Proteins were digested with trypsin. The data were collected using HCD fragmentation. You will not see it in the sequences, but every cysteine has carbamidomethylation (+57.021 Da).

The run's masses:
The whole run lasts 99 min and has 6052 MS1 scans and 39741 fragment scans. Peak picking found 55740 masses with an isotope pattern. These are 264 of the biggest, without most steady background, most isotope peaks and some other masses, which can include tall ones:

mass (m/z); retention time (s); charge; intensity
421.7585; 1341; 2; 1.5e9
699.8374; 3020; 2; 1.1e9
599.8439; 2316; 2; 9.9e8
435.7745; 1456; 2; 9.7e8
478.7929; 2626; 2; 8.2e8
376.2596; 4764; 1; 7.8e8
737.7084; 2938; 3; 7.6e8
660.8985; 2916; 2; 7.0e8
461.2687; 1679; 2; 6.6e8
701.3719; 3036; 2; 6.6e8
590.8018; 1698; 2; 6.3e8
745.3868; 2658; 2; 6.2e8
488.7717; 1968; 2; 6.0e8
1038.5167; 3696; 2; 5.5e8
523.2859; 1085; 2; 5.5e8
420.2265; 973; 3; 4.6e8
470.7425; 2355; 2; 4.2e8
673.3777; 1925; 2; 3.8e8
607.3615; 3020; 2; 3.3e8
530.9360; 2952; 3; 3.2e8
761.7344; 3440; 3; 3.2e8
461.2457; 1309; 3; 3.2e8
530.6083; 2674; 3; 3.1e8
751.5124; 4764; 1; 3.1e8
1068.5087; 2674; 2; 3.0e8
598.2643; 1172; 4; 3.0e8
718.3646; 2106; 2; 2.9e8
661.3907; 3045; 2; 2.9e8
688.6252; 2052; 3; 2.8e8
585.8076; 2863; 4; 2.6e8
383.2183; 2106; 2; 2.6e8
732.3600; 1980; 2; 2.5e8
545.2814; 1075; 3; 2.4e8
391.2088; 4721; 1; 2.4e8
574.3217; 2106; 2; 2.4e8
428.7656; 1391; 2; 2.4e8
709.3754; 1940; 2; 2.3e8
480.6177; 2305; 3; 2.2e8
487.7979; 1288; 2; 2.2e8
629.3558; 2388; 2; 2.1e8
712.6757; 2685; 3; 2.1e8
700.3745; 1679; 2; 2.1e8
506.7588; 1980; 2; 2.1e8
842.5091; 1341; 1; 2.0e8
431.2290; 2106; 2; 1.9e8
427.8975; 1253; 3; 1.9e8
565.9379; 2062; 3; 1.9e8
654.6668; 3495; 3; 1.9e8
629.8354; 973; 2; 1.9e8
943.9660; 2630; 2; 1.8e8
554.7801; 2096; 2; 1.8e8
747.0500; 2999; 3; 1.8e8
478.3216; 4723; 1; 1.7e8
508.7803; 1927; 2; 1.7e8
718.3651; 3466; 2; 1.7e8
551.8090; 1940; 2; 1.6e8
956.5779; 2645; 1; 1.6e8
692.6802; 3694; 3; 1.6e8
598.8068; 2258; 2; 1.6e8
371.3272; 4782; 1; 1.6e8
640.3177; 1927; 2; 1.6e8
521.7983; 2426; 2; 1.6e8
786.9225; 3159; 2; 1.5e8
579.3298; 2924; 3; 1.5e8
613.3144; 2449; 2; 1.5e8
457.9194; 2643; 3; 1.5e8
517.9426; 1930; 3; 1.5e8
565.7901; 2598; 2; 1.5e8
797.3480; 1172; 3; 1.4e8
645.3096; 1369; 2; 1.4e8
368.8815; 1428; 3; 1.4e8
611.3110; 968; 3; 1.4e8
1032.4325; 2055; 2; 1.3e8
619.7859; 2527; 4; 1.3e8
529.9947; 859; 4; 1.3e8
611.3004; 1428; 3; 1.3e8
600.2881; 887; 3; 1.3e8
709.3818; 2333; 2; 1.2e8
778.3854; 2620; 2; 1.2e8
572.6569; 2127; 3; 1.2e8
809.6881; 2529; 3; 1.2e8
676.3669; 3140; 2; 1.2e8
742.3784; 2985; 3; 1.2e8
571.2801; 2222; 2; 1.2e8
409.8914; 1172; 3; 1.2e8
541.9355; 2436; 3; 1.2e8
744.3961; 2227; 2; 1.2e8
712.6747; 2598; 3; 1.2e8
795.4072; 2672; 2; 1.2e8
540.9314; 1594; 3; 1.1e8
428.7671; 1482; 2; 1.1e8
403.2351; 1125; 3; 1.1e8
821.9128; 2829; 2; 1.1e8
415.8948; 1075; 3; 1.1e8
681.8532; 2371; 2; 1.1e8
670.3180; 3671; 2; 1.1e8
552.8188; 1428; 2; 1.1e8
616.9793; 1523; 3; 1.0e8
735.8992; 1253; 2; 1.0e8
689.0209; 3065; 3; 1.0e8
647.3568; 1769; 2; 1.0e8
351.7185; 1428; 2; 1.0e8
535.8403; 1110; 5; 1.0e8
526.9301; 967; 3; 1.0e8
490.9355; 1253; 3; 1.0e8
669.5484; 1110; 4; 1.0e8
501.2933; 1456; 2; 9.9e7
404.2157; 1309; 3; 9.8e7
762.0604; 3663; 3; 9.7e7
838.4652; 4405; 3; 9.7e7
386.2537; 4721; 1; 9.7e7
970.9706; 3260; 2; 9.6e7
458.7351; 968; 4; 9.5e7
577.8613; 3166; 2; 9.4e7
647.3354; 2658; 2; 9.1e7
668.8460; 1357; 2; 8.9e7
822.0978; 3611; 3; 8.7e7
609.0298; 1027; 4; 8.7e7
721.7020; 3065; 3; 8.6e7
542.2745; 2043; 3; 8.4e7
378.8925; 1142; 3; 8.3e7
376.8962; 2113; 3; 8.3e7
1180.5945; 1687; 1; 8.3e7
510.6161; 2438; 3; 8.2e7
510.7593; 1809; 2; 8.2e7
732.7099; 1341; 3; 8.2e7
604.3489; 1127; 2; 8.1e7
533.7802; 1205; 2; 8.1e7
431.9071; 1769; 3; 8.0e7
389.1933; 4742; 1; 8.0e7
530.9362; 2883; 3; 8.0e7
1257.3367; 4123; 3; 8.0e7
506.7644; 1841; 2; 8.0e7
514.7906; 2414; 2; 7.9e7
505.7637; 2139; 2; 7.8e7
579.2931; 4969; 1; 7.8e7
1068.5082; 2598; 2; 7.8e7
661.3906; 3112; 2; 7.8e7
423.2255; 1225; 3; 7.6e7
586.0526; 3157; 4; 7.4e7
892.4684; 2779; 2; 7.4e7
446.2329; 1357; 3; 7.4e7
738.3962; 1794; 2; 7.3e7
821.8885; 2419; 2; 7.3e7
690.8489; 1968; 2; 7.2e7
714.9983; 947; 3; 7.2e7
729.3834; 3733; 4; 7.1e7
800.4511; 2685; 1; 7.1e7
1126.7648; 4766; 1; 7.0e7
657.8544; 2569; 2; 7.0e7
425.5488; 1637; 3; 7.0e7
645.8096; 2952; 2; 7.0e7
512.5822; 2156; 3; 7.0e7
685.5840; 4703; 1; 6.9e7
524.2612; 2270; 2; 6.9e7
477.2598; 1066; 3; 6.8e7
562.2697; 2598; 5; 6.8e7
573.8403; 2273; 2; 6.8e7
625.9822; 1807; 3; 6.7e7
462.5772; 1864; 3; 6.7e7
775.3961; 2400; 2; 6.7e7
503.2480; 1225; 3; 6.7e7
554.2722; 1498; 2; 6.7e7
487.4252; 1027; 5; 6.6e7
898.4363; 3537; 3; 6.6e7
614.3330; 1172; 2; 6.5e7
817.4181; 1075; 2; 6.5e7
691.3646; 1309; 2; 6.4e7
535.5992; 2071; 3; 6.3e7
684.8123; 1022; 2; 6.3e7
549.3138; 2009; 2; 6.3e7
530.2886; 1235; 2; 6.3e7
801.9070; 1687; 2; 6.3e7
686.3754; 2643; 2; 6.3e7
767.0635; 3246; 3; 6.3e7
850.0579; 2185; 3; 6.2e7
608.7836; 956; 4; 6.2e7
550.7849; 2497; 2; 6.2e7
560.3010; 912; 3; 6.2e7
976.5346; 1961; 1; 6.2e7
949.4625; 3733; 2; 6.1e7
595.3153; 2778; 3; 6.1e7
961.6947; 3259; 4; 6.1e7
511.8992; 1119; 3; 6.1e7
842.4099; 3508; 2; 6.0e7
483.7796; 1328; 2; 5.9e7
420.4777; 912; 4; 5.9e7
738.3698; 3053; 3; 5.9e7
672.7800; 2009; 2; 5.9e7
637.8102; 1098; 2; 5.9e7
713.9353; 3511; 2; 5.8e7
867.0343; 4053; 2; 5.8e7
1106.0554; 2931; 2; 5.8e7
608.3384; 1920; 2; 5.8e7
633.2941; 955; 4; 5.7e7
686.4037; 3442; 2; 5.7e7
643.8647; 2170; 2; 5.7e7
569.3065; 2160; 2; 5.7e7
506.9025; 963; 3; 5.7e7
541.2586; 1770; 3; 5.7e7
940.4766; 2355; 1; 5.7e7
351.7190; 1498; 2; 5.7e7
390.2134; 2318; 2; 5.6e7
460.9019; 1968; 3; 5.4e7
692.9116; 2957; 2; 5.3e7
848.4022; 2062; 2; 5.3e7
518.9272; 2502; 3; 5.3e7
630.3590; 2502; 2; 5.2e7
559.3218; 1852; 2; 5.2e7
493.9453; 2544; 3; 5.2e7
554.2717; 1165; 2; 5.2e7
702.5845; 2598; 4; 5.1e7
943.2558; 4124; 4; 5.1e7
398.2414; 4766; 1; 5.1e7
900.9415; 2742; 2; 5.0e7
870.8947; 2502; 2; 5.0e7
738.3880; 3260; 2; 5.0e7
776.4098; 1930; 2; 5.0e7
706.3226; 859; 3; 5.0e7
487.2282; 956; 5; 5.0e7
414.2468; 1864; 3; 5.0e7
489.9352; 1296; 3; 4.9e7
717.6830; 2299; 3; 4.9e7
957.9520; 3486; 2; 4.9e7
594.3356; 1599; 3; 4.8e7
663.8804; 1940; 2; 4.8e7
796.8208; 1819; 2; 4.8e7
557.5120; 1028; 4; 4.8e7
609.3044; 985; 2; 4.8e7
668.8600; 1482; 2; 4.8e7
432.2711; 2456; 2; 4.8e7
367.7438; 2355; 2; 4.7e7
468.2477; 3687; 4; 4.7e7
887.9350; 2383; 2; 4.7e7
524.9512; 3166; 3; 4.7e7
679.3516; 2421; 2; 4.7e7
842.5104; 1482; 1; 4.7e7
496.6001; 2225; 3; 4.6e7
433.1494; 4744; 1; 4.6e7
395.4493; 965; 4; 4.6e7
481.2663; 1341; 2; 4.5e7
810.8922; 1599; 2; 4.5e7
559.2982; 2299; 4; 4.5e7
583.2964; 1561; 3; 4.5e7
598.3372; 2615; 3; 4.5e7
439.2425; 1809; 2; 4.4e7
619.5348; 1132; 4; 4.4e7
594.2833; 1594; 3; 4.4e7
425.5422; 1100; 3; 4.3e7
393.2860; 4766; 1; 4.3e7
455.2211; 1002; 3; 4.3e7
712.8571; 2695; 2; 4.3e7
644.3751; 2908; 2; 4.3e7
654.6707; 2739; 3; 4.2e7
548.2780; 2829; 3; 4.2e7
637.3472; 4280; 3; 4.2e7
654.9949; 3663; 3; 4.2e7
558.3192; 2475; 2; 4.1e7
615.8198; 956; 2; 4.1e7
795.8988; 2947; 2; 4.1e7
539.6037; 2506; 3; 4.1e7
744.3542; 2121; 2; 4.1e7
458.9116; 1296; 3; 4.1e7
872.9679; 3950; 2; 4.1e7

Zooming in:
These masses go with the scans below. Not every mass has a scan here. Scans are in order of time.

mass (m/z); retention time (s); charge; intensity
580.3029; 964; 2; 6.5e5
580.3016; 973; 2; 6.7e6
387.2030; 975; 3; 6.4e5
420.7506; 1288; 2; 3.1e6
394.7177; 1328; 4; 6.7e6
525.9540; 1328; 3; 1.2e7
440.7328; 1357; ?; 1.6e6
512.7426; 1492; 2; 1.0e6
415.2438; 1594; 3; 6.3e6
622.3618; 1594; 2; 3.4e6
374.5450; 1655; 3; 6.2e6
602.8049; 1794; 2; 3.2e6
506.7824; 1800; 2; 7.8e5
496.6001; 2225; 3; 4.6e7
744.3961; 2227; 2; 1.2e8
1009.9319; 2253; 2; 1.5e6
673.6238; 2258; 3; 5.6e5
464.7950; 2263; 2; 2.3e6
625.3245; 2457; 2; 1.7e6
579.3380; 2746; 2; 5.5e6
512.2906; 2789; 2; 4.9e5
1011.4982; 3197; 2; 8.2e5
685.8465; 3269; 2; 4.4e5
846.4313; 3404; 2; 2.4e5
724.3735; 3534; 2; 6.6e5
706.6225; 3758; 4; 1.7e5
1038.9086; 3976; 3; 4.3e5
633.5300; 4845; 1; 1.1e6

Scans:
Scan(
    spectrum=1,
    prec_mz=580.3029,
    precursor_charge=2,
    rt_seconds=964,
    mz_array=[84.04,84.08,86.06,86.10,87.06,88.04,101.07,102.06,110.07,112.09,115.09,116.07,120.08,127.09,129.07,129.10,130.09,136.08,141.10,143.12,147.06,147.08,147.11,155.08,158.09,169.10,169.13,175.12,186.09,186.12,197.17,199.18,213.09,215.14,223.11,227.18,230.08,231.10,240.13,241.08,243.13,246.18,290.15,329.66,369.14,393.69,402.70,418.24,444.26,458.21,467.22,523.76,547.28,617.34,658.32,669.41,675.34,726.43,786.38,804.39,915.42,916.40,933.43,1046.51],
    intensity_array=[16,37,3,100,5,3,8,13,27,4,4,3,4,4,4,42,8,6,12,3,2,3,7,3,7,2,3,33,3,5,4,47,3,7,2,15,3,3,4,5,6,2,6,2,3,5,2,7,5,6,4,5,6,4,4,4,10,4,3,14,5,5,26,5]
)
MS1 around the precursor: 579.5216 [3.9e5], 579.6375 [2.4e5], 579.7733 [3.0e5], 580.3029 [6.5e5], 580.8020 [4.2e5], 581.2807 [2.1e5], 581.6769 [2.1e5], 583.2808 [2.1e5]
Peak identities:
175.12 y1
290.15 y2
418.24 y3
547.28 y4
675.34 y5
804.39 y6
402.70 y6(2+)
933.43 y7
467.22 y7(2+)
1046.51 y8
523.76 y8(2+)
227.18 b2
158.09 y1-NH3
658.32 y5-NH3
329.66 y5-NH3(2+)
786.38 y6-H2O
393.69 y6-H2O(2+)
915.42 y7-H2O
916.40 y7-NH3
458.21 y7-H2O(2+)
199.18 a2
215.14 int(LE-CO)
243.13 int(LE)
84.04 imm E-H2O
84.08 imm K-NH3
86.10 imm L/I
88.04 imm D
101.07 imm Q
102.06 imm E
112.09 imm R-NH3
Best candidate: LLEEQEKDR, 0.99

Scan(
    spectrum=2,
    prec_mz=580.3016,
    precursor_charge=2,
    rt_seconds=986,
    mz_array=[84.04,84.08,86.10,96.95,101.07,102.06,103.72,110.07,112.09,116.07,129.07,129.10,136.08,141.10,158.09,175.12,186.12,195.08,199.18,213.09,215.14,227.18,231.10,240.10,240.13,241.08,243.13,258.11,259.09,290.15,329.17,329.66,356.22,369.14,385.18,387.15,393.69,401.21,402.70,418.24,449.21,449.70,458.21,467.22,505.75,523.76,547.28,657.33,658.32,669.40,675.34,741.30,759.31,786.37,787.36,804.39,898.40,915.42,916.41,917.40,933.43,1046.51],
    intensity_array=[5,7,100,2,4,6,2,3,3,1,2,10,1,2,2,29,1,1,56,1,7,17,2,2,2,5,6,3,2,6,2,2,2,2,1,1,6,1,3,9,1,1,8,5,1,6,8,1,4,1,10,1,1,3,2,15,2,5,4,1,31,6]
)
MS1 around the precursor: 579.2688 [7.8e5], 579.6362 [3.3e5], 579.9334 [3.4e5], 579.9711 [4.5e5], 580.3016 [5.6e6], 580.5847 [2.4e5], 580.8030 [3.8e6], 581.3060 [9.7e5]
The same precursor as scan 1 and at about the same time. The peaks in common include that scan's y4, y5, y6, y6(2+), y7, y7(2+), y8 and y8(2+).
Peak identities:
175.12 y1
290.15 y2
418.24 y3
547.28 y4
675.34 y5
804.39 y6
402.70 y6(2+)
933.43 y7
467.22 y7(2+)
1046.51 y8
523.76 y8(2+)
227.18 b2
356.22 b3
158.09 y1-NH3
401.21 y3-NH3
657.33 y5-H2O
658.32 y5-NH3
329.17 y5-H2O(2+)
329.66 y5-NH3(2+)
786.37 y6-H2O
787.36 y6-NH3
393.69 y6-H2O(2+)
915.42 y7-H2O
916.41 y7-NH3
458.21 y7-H2O(2+)
199.18 a2
215.14 int(LE-CO)
231.10 int(EE-CO)
240.10 int(EQ-H2O)
241.08 int(EE-H2O)
243.13 int(LE)
258.11 int(EQ)
259.09 int(EE)
369.14 int(EEQ-H2O)
387.15 int(EEQ)
84.04 imm E-H2O
84.08 imm K-NH3
86.10 imm L/I
101.07 imm Q
102.06 imm E
112.09 imm R-NH3
Best candidate: LLEEQEKDR, 0.99

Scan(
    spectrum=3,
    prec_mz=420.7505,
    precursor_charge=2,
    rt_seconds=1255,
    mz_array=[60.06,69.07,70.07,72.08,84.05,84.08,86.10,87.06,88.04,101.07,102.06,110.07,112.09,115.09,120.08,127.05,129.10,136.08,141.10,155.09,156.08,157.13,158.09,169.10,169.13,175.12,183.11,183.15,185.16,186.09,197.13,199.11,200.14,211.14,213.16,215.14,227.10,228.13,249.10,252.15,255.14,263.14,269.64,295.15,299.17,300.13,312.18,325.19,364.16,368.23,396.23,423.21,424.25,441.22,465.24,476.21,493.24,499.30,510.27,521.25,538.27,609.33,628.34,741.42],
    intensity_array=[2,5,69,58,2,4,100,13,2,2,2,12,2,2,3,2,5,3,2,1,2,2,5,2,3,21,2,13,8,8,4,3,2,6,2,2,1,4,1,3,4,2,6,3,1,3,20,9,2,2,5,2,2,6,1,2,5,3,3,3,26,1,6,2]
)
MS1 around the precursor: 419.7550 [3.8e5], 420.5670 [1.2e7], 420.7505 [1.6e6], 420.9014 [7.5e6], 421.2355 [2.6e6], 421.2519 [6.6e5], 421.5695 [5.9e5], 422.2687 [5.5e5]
Peak identities:
175.12 y1
499.30 y4
628.34 y5
741.42 y6
213.16 b2
158.09 y1-NH3
255.14 y2-NH3
185.16 a2
200.14 int(IN-CO)
228.13 int(IN)
325.19 int(INP)
70.07 imm P
72.08 imm V
84.05 imm E-H2O
86.10 imm L/I
87.06 imm N
102.06 imm E
112.09 imm R-NH3
Best candidate: VLEINPR, 0.90
Probable second peptide in the scan: VPLNANIPEHR [z=3] - b2 197.13, y2 312.18, b4 424.25, y3 441.22, y4 538.27, b6 609.33

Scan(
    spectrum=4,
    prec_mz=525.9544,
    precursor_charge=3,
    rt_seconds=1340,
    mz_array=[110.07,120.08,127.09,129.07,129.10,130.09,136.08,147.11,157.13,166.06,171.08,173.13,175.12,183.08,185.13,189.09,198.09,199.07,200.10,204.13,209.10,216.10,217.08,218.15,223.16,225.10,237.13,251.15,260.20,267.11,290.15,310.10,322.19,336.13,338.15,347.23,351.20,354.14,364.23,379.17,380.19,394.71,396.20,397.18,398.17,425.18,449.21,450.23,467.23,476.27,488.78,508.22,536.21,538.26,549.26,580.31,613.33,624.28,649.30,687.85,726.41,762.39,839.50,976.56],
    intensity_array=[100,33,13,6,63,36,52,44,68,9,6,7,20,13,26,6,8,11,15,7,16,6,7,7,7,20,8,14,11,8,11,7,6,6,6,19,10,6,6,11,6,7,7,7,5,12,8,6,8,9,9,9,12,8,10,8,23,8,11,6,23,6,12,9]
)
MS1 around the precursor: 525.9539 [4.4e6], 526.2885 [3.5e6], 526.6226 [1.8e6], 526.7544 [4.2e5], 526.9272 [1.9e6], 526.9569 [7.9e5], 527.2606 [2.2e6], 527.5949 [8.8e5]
Peak identities:
147.11 y1
260.20 y2
347.23 y3
476.27 y4
613.33 y5
726.41 y6
839.50 y7
976.56 y8
488.78 y8(2+)
185.13 b2
129.10 y1-H2O
130.09 y1-NH3
580.31 y10-NH3(2+)
687.85 y12-NH3(2+)
157.13 a2
189.09 int(SE-CO)
198.09 int(QS-H2O)
199.07 int(SE-H2O)
200.10 int(AQ)
209.10 int(AH)
216.10 int(QS)
217.08 int(SE)
223.16 int(HI-CO)
251.15 int(HI)
267.11 int(HE)
322.19 int(AHI)
336.13 int(HES-H2O)
338.15 int(EAH)
354.14 int(HES)
364.23 int(HII)
380.19 int(IHE)
425.18 int(SEAH)
467.23 int(IHES)
110.07 imm H
Best candidate: LAQSEAHIIHESLK, 0.99

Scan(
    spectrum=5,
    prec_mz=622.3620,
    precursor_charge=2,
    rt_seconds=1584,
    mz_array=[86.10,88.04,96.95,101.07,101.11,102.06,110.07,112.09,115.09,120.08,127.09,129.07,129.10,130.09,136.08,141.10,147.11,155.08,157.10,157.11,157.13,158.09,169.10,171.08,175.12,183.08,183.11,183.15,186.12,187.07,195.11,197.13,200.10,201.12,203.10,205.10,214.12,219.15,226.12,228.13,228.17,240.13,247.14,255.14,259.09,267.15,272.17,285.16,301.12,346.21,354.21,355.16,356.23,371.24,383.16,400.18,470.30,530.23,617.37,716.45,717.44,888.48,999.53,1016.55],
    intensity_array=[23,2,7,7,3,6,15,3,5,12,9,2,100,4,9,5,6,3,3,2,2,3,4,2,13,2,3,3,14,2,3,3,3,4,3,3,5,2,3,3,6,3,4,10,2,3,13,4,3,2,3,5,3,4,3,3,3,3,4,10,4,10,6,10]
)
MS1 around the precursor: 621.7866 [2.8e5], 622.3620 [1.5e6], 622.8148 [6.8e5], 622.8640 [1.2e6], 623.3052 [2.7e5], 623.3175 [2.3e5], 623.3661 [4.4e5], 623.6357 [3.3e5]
Peak identities:
175.12 y1
272.17 y2
371.24 y3
470.30 y4
617.37 y5
716.45 y6
888.48 y8
1016.55 y9
228.17 b2
356.23 b3
157.11 y1-H2O
158.09 y1-NH3
255.14 y2-NH3
354.21 y3-NH3
999.53 y9-NH3
301.12 int(QGD)
346.21 int(VFV)
400.18 int(QGDV)
88.04 imm D
101.07 imm Q
101.11 imm K
112.09 imm R-NH3
120.08 imm F
Best candidate: VKQGDVFVVPR, 0.98

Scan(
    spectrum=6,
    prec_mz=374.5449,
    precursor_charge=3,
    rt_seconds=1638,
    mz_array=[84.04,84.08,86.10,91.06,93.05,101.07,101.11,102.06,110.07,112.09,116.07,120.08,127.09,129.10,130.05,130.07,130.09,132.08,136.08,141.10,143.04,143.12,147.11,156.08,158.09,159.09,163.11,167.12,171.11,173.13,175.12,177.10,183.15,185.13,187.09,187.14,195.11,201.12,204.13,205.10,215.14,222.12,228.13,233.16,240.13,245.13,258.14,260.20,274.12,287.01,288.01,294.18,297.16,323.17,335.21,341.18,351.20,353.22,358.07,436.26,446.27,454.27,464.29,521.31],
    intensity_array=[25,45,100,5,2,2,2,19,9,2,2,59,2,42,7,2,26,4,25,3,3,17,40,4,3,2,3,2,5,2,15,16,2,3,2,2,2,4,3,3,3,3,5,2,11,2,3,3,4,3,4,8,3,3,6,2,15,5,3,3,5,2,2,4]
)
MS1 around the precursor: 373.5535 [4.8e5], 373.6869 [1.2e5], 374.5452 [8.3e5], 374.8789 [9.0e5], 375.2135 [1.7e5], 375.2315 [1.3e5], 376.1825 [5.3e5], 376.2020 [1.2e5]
Peak identities:
147.11 y1
294.18 y2
351.20 y3
464.29 y4
521.31 y5
258.14 b2
129.10 y1-H2O
130.09 y1-NH3
446.27 y4-H2O
240.13 b2-H2O
353.22 b3-H2O
454.27 b4-H2O
102.06 a1
143.12 int(GL-CO)
171.11 int(GL)
177.10 int(GF-CO)
187.14 int(LT-CO)
205.10 int(GF)
215.14 int(LT)
228.13 int(GLG)
84.04 imm E-H2O
84.08 imm K-NH3
86.10 imm L/I
101.11 imm K
120.08 imm F
Best candidate: EKLTEGLGFK, 0.99

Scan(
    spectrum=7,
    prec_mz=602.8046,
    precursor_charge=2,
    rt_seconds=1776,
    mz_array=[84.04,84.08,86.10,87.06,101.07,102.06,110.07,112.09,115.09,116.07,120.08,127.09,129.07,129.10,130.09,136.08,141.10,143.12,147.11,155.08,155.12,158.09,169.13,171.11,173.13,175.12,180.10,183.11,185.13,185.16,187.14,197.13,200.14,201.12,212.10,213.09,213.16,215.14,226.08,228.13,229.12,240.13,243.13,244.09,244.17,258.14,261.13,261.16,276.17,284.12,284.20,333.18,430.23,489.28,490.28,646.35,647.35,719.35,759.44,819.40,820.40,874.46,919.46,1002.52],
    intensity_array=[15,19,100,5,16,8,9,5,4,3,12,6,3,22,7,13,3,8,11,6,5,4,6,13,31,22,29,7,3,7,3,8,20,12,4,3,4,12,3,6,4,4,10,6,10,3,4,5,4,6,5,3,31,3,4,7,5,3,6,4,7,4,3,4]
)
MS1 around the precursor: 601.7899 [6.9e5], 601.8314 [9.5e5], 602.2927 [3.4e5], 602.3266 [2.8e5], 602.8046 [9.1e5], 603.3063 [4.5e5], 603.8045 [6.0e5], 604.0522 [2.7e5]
Peak identities:
147.11 y1
333.18 y3
430.23 y4
261.13 b2
129.10 y1-H2O
130.09 y1-NH3
258.14 y2-H2O
197.13 b2-CH4SO
284.12 int(PGE)
84.04 imm E-H2O
84.08 imm K-NH3
86.10 imm L/I
87.06 imm N
102.06 imm E
120.08 imm F
Best candidate: IM(+15.99)GPNFVPGEK, 0.90

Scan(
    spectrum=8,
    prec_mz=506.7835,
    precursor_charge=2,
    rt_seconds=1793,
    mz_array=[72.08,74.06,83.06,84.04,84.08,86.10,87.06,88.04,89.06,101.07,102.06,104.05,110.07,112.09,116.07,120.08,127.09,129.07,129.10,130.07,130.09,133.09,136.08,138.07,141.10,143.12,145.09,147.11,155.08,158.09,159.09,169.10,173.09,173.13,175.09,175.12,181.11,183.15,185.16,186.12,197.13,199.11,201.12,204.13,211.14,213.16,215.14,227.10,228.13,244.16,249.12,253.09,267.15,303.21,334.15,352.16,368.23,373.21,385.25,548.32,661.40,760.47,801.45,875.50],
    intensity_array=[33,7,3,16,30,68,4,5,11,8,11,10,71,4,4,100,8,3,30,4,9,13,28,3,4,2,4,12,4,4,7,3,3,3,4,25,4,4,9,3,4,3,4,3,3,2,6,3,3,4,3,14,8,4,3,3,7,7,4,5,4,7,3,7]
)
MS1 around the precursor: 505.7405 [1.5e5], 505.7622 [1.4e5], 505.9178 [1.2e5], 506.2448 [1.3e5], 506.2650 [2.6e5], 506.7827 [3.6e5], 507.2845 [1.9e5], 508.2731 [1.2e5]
Peak identities:
175.12 y1
385.25 y3
548.32 y4
661.40 y5
760.47 y6
875.50 y7
253.09 b2
352.16 b3
158.09 y1-NH3
368.23 y3-NH3
334.15 b3-H2O
183.15 int(PI-CO)
185.16 int(VL-CO)
211.14 int(PI)
213.16 int(VL)
72.08 imm V
86.10 imm L/I
88.04 imm D
110.07 imm H
112.09 imm R-NH3
136.08 imm Y
Best candidate: HDVLYPIR, 0.99

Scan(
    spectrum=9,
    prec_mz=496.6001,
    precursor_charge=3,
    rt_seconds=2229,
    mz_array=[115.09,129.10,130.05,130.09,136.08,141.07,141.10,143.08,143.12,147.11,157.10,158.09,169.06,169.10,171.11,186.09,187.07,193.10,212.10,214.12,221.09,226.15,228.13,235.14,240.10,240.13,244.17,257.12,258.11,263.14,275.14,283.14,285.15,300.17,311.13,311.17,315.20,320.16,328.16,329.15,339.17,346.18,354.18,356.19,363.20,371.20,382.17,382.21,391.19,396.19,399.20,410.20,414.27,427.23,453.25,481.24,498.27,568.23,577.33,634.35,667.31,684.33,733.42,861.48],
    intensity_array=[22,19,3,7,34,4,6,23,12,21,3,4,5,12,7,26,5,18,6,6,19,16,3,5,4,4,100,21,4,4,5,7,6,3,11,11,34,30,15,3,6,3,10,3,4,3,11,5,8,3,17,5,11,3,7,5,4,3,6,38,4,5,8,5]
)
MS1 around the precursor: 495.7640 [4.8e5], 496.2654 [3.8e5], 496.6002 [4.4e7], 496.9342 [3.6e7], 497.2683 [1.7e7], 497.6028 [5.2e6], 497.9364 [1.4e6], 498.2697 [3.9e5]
Peak identities:
147.11 y1
244.17 y2
315.20 y3
414.27 y4
577.33 y5
634.35 y6
733.42 y7
861.48 y9
143.08 b2
214.12 b3
328.16 b4
399.20 b5
498.27 b6
684.33 b8
129.10 y1-H2O
130.09 y1-NH3
226.15 y2-H2O
311.13 b4-NH3
382.17 b5-NH3
481.24 b6-NH3
667.31 b8-NH3
115.09 a2
300.17 a4
371.20 a5
141.10 int(AP-CO)
143.12 int(AV-CO)
157.10 int(VG)
158.09 int(AN-CO)
169.06 int(EG-H2O)
169.10 int(AP)
171.11 int(AV)
186.09 int(AN)
187.07 int(EG)
193.10 int(GY-CO)
221.09 int(GY)
228.13 int(GAV)
235.14 int(YV-CO)
257.12 int(AAN)
263.14 int(YV)
285.15 int(NAV)
320.16 int(VGY)
356.19 int(ANAV)
391.19 int(AVGY)
136.08 imm Y
Best candidate: AAANAVEGAVGYVAPK, 0.99

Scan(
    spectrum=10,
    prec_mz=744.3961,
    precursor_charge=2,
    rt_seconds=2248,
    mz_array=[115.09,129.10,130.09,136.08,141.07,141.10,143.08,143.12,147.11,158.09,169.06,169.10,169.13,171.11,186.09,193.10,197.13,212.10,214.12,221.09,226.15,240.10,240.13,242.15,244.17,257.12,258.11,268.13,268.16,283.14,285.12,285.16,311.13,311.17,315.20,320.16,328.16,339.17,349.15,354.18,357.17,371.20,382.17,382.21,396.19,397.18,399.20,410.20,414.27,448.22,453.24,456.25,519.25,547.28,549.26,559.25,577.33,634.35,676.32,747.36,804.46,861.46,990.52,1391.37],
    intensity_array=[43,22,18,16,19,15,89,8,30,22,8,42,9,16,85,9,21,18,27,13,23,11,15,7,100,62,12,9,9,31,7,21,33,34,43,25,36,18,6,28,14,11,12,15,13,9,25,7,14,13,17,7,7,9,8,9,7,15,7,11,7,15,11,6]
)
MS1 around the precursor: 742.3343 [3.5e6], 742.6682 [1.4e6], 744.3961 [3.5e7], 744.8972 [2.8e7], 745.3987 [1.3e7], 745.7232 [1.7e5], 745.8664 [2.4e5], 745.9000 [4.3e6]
Same neutral mass as scan 9, in a different charge state and at about the same time. Shared peaks include scan 9's b4, b5, y1, y2, y3, y4, y5 and y6.
Peak identities:
147.11 y1
244.17 y2
315.20 y3
414.27 y4
577.33 y5
634.35 y6
804.46 y8
990.52 y10
143.08 b2
214.12 b3
328.16 b4
399.20 b5
129.10 y1-H2O
130.09 y1-NH3
226.15 y2-H2O
311.13 b4-NH3
382.17 b5-NH3
115.09 a2
371.20 a5
240.10 int(EGA-H2O)
257.12 int(AAN)
258.11 int(EGA)
268.16 int(VAP)
285.16 int(NAV)
320.16 int(VGY)
357.17 int(AVEG)
136.08 imm Y
Best candidate: AAANAVEGAVGYVAPK, 0.99

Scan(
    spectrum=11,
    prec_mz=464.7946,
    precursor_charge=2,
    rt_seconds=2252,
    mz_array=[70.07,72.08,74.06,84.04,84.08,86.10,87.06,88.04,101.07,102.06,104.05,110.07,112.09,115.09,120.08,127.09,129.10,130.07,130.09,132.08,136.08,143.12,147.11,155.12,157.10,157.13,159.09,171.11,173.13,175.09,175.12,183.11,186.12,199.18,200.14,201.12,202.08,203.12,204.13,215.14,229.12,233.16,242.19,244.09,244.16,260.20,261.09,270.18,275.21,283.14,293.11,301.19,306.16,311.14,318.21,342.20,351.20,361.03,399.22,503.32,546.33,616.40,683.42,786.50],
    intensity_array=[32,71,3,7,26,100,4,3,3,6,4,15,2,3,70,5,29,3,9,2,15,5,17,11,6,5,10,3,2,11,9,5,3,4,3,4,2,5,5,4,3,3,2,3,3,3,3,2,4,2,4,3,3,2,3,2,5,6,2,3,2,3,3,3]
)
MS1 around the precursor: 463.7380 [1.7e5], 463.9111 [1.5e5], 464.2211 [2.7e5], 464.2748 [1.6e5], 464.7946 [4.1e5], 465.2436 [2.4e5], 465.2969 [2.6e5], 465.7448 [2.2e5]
Peak identities:
147.11 y1
260.20 y2
503.32 y4
616.40 y5
786.50 y7
129.10 y1-H2O
130.09 y1-NH3
242.19 y2-H2O
115.09 a2
342.20 int(ILD)
399.22 int(GILD)
84.08 imm K-NH3
86.10 imm L/I
88.04 imm D
Best candidate: AAGILDKLK, 0.55; alternatively AALGIKDLK, 0.20

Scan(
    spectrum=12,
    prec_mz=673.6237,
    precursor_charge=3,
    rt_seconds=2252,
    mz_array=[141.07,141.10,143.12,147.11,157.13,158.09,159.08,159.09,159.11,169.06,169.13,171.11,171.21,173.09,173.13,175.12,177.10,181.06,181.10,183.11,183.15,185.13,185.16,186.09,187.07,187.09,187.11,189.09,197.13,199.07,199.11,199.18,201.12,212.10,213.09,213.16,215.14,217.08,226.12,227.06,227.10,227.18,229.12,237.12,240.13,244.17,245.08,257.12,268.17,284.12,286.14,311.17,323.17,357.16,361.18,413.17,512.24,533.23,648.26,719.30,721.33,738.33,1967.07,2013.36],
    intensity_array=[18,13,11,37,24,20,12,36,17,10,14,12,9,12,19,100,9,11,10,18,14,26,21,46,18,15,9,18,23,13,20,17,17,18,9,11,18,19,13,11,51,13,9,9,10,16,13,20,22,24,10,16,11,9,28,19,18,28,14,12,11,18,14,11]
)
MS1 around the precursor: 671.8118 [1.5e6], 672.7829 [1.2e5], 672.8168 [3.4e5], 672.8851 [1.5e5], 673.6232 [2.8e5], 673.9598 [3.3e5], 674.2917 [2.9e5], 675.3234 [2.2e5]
Peak identities:
175.12 y1
361.18 y3
181.10 y3(2+)
533.23 y5
648.26 y6
719.30 y7
217.08 b2
158.09 y1-NH3
199.07 b2-H2O
189.09 a2
286.14 a3
284.12 int(PEG)
413.17 int(EPEG)
512.24 int(PEGEV)
Best candidate: SEPEGEVPEFGAAADGDADR, 0.85

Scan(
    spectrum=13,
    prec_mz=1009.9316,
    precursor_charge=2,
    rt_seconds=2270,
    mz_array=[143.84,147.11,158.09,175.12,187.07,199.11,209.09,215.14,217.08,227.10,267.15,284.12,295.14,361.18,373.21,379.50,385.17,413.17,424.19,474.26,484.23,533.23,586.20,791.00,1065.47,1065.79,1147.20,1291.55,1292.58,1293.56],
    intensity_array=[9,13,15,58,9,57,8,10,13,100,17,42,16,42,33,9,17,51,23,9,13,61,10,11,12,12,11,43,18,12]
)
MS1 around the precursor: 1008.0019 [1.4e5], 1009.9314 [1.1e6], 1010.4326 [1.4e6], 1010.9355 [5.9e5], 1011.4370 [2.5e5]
Same neutral mass as scan 12, at another charge and at about the same time. Recurring here: scan 12's b2, y1, y3 and y5.
Peak identities:
175.12 y1
361.18 y3
533.23 y5
1065.47 y11
1291.55 y13
217.08 b2
158.09 y1-NH3
284.12 int(PEG)
413.17 int(EPEG)
Best candidate: SEPEGEVPEFGAAADGDADR, 0.90

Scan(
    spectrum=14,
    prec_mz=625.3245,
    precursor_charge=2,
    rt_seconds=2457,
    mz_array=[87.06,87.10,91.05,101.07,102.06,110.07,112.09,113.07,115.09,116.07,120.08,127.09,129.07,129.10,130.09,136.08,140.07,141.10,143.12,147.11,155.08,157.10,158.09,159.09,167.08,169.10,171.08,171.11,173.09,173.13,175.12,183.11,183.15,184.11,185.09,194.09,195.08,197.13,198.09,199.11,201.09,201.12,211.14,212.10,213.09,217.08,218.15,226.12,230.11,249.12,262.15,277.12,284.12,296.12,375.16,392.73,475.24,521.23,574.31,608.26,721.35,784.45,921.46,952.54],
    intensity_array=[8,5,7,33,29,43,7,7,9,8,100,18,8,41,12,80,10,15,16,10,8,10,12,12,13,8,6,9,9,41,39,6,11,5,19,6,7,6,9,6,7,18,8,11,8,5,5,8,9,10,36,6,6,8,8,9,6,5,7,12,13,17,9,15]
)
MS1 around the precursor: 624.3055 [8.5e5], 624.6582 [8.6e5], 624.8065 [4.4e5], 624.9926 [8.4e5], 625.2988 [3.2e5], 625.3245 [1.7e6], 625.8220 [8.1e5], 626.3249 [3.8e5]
Peak identities:
175.12 y1
262.15 y2
521.23 y5
608.26 y6
721.35 y7
921.46 y9
201.12 b2
158.09 y1-NH3
296.12 y6-NH3(2+)
183.11 b2-H2O
173.13 a2
101.07 imm Q
112.09 imm R-NH3
Best candidate: SLQSLLSGSDSR, 0.90

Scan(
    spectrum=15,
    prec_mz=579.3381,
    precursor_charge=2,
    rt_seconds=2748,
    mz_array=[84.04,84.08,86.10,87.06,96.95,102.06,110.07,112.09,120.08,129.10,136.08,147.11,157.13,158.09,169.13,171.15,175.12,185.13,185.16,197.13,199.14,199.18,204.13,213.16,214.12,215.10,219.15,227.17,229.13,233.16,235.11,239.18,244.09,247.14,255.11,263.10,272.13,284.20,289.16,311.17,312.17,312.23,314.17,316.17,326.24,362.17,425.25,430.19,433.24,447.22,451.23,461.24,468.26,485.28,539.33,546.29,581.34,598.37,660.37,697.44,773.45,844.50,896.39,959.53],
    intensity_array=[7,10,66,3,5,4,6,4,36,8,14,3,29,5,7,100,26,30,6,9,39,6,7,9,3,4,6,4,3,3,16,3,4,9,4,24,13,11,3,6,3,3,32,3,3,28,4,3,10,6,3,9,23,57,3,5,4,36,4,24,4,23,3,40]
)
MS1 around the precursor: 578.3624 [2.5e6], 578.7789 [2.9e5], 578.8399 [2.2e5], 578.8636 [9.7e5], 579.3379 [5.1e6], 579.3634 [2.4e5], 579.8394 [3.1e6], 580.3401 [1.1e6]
Peak identities:
175.12 y1
289.16 y2
485.28 y4
598.37 y5
697.44 y6
844.50 y7
959.53 y8
199.14 b2
314.17 b3
461.24 b4
158.09 y1-NH3
272.13 y2-NH3
468.26 y4-NH3
581.34 y5-NH3
171.15 a2
433.24 a4
169.13 int(PV-CO)
185.16 int(VI-CO)
197.13 int(PV)
213.16 int(VI)
214.12 int(VN)
215.10 int(VD)
219.15 int(FV-CO)
235.11 int(DF-CO)
247.14 int(FV)
263.10 int(DF)
311.17 int(PVN)
362.17 int(VDF)
86.10 imm L/I
87.06 imm N
112.09 imm R-NH3
120.08 imm F
Best candidate: VVDFVIPVNR, 0.99

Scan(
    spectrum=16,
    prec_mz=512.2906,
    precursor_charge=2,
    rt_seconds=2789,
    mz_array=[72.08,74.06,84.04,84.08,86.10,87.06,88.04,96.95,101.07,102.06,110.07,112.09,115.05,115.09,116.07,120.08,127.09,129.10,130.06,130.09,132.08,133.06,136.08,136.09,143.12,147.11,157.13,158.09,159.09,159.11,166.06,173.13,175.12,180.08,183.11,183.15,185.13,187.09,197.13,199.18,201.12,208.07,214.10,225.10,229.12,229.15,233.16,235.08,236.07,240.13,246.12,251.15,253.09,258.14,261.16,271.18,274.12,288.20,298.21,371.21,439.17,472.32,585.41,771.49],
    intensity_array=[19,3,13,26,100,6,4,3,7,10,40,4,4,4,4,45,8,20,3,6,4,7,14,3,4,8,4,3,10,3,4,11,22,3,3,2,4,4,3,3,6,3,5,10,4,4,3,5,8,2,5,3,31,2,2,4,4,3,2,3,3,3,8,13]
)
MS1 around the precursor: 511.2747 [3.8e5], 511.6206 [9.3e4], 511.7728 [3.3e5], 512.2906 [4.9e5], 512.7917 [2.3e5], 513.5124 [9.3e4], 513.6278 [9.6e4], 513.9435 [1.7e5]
Peak identities:
175.12 y1
288.20 y2
472.32 y4
585.41 y5
771.49 y6
253.09 b2
439.17 b3
158.09 y1-NH3
271.18 y2-NH3
235.08 b2-H2O
88.04 a1
225.10 a2
157.13 int(LA-CO)
185.13 int(LA)
298.21 int(LAL)
371.21 int(WLA)
86.10 imm L/I
110.07 imm H
112.09 imm R-NH3
159.09 imm W
Best candidate: DHWLALIR, 0.99

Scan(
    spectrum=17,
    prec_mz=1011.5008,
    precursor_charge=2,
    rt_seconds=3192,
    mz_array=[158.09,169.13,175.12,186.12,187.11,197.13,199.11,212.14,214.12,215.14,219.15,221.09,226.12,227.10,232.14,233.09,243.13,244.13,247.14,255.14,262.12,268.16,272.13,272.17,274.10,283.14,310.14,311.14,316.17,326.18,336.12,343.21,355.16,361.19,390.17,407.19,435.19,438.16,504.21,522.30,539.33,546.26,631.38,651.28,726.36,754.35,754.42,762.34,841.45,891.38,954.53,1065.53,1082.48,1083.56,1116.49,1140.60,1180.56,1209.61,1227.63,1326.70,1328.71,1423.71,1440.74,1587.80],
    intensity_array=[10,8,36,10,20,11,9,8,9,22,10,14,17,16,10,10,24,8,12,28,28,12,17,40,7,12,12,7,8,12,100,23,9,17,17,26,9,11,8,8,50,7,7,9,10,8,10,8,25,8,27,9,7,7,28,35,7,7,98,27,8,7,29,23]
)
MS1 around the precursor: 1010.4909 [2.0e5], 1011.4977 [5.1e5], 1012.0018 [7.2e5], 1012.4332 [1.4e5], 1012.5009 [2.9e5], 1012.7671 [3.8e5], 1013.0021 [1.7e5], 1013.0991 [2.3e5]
Peak identities:
175.12 y1
272.17 y2
343.21 y3
539.33 y5
754.42 y7
841.45 y8
954.53 y9
1140.60 y11
1227.63 y12
1326.70 y13
1440.74 y14
1587.80 y15
221.09 b2
336.12 b3
435.19 b4
158.09 y1-NH3
255.14 y2-NH3
326.18 y3-NH3
522.30 y5-NH3
1209.61 y12-H2O
1423.71 y14-NH3
407.19 a4
169.13 int(PV-CO)
186.12 int(NV-CO)
187.11 int(VS)
197.13 int(PV)
214.12 int(NV)
215.14 int(EL-CO)
219.15 int(VF-CO)
226.12 int(QP)
243.13 int(EL)
244.13 int(VSG)
247.14 int(VF)
262.12 int(FN)
268.16 int(PVA)
272.13 int(GDV)
274.10 int(SGE)
361.19 int(VFN)
Best candidate: YGDVFNVSGELSSQPVAPR, 0.99

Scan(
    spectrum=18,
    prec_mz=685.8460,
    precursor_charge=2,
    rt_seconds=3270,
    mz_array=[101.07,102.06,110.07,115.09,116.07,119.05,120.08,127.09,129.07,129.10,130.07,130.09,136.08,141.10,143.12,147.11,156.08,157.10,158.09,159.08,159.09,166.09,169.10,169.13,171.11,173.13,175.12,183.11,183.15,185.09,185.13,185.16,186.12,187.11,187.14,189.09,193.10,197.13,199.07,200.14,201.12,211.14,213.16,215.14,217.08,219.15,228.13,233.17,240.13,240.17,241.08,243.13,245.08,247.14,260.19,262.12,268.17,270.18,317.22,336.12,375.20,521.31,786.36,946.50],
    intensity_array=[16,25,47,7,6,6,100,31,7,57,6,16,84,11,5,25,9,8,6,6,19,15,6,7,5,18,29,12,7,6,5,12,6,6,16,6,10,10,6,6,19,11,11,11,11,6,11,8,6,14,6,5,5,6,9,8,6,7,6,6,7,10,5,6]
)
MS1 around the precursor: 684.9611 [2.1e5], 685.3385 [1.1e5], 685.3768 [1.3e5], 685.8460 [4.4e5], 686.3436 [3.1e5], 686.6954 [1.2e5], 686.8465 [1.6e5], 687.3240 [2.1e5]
Peak identities:
147.11 y1
260.19 y2
521.31 y4
201.12 b2
129.10 y1-H2O
130.09 y1-NH3
183.11 b2-H2O
173.13 a2
375.20 int(INF)
102.06 imm E
120.08 imm F
136.08 imm Y
Best candidate: ISEEDYINFIK, 0.90

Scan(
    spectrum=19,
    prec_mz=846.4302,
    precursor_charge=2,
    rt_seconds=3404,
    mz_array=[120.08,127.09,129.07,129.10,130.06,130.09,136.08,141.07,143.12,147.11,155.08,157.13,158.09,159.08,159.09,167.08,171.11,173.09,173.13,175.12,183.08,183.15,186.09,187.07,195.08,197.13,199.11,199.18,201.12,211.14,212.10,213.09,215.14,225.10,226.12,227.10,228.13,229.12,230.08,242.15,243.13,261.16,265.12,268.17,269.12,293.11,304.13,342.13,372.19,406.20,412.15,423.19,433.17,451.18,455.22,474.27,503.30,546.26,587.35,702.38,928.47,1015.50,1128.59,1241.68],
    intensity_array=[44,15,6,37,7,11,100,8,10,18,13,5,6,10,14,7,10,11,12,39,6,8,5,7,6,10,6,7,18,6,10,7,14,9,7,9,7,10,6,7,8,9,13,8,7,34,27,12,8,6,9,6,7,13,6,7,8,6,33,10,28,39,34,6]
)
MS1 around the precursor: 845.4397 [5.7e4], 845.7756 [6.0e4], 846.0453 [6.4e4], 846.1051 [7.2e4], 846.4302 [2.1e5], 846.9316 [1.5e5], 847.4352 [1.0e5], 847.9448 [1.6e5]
Peak identities:
175.12 y1
474.27 y4
587.35 y5
702.38 y6
928.47 y8
1015.50 y9
1128.59 y10
1241.68 y11
159.08 b2
451.18 b4
158.09 y1-NH3
141.07 b2-H2O
304.13 b3-H2O
433.17 b4-H2O
423.19 a4
143.12 int(IG-CO)
171.11 int(IG)
173.13 int(IS-CO)
199.11 int(PE-CO)
201.12 int(IS)
215.14 int(EI-CO)
227.10 int(PE)
229.12 int(DI)
243.13 int(EI)
265.12 int(TY)
293.11 int(YE)
342.13 int(PED)
406.20 int(YEI)
136.08 imm Y
Best candidate: GTYEIISPEDIGLER, 0.99

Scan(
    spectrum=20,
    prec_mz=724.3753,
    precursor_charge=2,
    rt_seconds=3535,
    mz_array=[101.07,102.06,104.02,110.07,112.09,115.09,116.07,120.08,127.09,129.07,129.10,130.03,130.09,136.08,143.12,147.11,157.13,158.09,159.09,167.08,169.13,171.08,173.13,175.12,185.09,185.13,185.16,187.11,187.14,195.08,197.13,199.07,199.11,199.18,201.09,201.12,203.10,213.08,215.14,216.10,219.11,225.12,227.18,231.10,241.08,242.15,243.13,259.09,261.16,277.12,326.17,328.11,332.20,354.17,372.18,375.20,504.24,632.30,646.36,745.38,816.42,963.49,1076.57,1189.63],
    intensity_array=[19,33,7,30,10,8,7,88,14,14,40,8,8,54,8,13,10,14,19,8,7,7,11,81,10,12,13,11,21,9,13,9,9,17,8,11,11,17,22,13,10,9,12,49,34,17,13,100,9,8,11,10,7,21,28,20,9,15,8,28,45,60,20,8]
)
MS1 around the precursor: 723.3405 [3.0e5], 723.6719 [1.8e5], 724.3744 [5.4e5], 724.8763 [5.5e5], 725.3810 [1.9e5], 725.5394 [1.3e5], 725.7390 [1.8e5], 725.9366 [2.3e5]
Peak identities:
175.12 y1
375.20 y3
504.24 y4
632.30 y5
745.38 y6
816.42 y7
963.49 y8
1076.57 y9
259.09 b2
372.18 b3
158.09 y1-NH3
241.08 b2-H2O
354.17 b3-H2O
102.06 a1
231.10 a2
157.13 int(AL-CO)
185.13 int(AL)
199.18 int(LL-CO)
201.09 int(EA)
215.14 int(EL-CO)
219.11 int(FA)
225.12 int(EL-H2O)
227.18 int(LL)
242.15 int(LQ)
243.13 int(EL)
261.16 int(LF)
332.20 int(LFA)
101.07 imm Q
112.09 imm R-NH3
120.08 imm F
Best candidate: EELLFALQEAER, 0.80; alternatively EELIFALQEAER, 0.15

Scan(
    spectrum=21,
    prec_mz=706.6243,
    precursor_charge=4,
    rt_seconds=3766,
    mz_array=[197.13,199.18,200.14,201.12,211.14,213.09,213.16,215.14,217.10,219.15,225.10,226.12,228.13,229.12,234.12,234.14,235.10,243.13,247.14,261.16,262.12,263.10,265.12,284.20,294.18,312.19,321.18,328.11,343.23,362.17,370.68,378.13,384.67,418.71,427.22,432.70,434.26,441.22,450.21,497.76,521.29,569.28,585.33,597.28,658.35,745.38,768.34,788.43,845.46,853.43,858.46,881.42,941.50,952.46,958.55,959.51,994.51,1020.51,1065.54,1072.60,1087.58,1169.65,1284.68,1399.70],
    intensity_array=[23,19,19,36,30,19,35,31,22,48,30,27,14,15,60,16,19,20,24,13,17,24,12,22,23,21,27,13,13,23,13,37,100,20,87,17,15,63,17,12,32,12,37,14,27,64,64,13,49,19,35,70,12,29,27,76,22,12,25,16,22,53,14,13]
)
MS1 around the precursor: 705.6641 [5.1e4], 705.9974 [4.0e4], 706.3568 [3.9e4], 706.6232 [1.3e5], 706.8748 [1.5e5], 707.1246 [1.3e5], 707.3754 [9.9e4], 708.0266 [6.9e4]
Peak identities:
234.14 y2
321.18 y3
434.26 y4
521.29 y5
658.35 y6
745.38 y7
858.46 y8
959.51 y9
1072.60 y10
1169.65 y11
585.33 y11(2+)
1284.68 y12
1399.70 y13
952.46 b9
1065.54 b10
941.50 y9-H2O
294.18 int(PIT-H2O)
312.19 int(PIT)
328.11 int(DDP)
378.13 int(FDD)
427.22 int(DPIT)
450.21 int(PQSH)
Best candidate: LAPQSHFGNIIVFDDPITLSHSLSSK, 0.99

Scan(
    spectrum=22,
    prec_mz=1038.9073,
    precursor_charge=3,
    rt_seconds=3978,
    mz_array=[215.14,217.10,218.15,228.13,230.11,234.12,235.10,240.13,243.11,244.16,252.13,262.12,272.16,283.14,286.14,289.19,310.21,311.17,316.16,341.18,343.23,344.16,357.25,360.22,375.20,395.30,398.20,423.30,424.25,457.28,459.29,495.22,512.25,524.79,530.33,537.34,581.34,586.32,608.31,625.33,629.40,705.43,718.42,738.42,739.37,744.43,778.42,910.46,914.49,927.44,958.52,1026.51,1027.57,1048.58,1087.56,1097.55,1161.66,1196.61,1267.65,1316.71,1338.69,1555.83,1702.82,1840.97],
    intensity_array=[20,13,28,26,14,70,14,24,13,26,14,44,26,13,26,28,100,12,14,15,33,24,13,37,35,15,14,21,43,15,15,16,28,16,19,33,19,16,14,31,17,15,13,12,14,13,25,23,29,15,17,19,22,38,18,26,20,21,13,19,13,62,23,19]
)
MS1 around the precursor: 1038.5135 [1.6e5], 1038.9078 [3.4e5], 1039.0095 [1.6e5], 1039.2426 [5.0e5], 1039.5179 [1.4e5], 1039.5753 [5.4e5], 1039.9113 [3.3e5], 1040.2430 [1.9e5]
Peak identities:
218.15 y2
289.19 y3
360.22 y4
459.29 y5
530.33 y6
629.40 y7
744.43 y8
958.52 y10
1087.56 y11
1316.71 y13
1555.83 y16
778.42 y16(2+)
1840.97 y19
310.21 b3
423.30 b4
537.34 b5
705.43 b7
1048.58 b10
1161.66 b11
272.16 y3-NH3
395.30 a4
240.13 int(PAA)
283.14 int(NPA)
286.14 int(IGD)
341.18 int(PAAT)
344.16 int(TQN)
398.20 int(PATQ)
424.25 int(PVIN)
512.25 int(PATQN)
625.33 int(PATQNI)
Best candidate: IPVINPATQNIIGDIPAATKEDVDVAVAAAK, 0.99
Probable second peptide in the scan: NFLSGSDDNVISQIENPVK [z=2] - b2 262.12, y3 343.23, b3 375.20, y4 457.28, y5 586.32, y8 914.49

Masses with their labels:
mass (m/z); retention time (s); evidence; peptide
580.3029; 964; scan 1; LLEEQEKDR
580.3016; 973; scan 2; LLEEQEKDR
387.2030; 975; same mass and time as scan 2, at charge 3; LLEEQEKDR
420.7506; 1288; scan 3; VLEINPR
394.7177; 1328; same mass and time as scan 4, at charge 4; LAQSEAHIIHESLK
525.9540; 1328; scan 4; LAQSEAHIIHESLK
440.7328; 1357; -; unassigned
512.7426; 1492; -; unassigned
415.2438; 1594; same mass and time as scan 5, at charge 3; VKQGDVFVVPR
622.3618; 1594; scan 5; VKQGDVFVVPR
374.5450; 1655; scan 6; EKLTEGLGFK
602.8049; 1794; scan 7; IM(+15.99)GPNFVPGEK
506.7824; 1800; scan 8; HDVLYPIR
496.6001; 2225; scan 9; AAANAVEGAVGYVAPK
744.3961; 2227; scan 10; AAANAVEGAVGYVAPK
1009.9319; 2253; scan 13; SEPEGEVPEFGAAADGDADR
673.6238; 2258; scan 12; SEPEGEVPEFGAAADGDADR
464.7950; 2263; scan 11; AAGILDKLK (uncertain)
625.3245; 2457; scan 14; SLQSLLSGSDSR
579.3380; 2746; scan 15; VVDFVIPVNR
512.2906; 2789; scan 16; DHWLALIR
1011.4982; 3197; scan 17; YGDVFNVSGELSSQPVAPR
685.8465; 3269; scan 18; ISEEDYINFIK
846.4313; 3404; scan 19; GTYEIISPEDIGLER
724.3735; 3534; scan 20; EELLFALQEAER (I or L uncertain)
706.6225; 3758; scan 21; LAPQSHFGNIIVFDDPITLSHSLSSK
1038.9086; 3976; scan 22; IPVINPATQNIIGDIPAATKEDVDVAVAAAK
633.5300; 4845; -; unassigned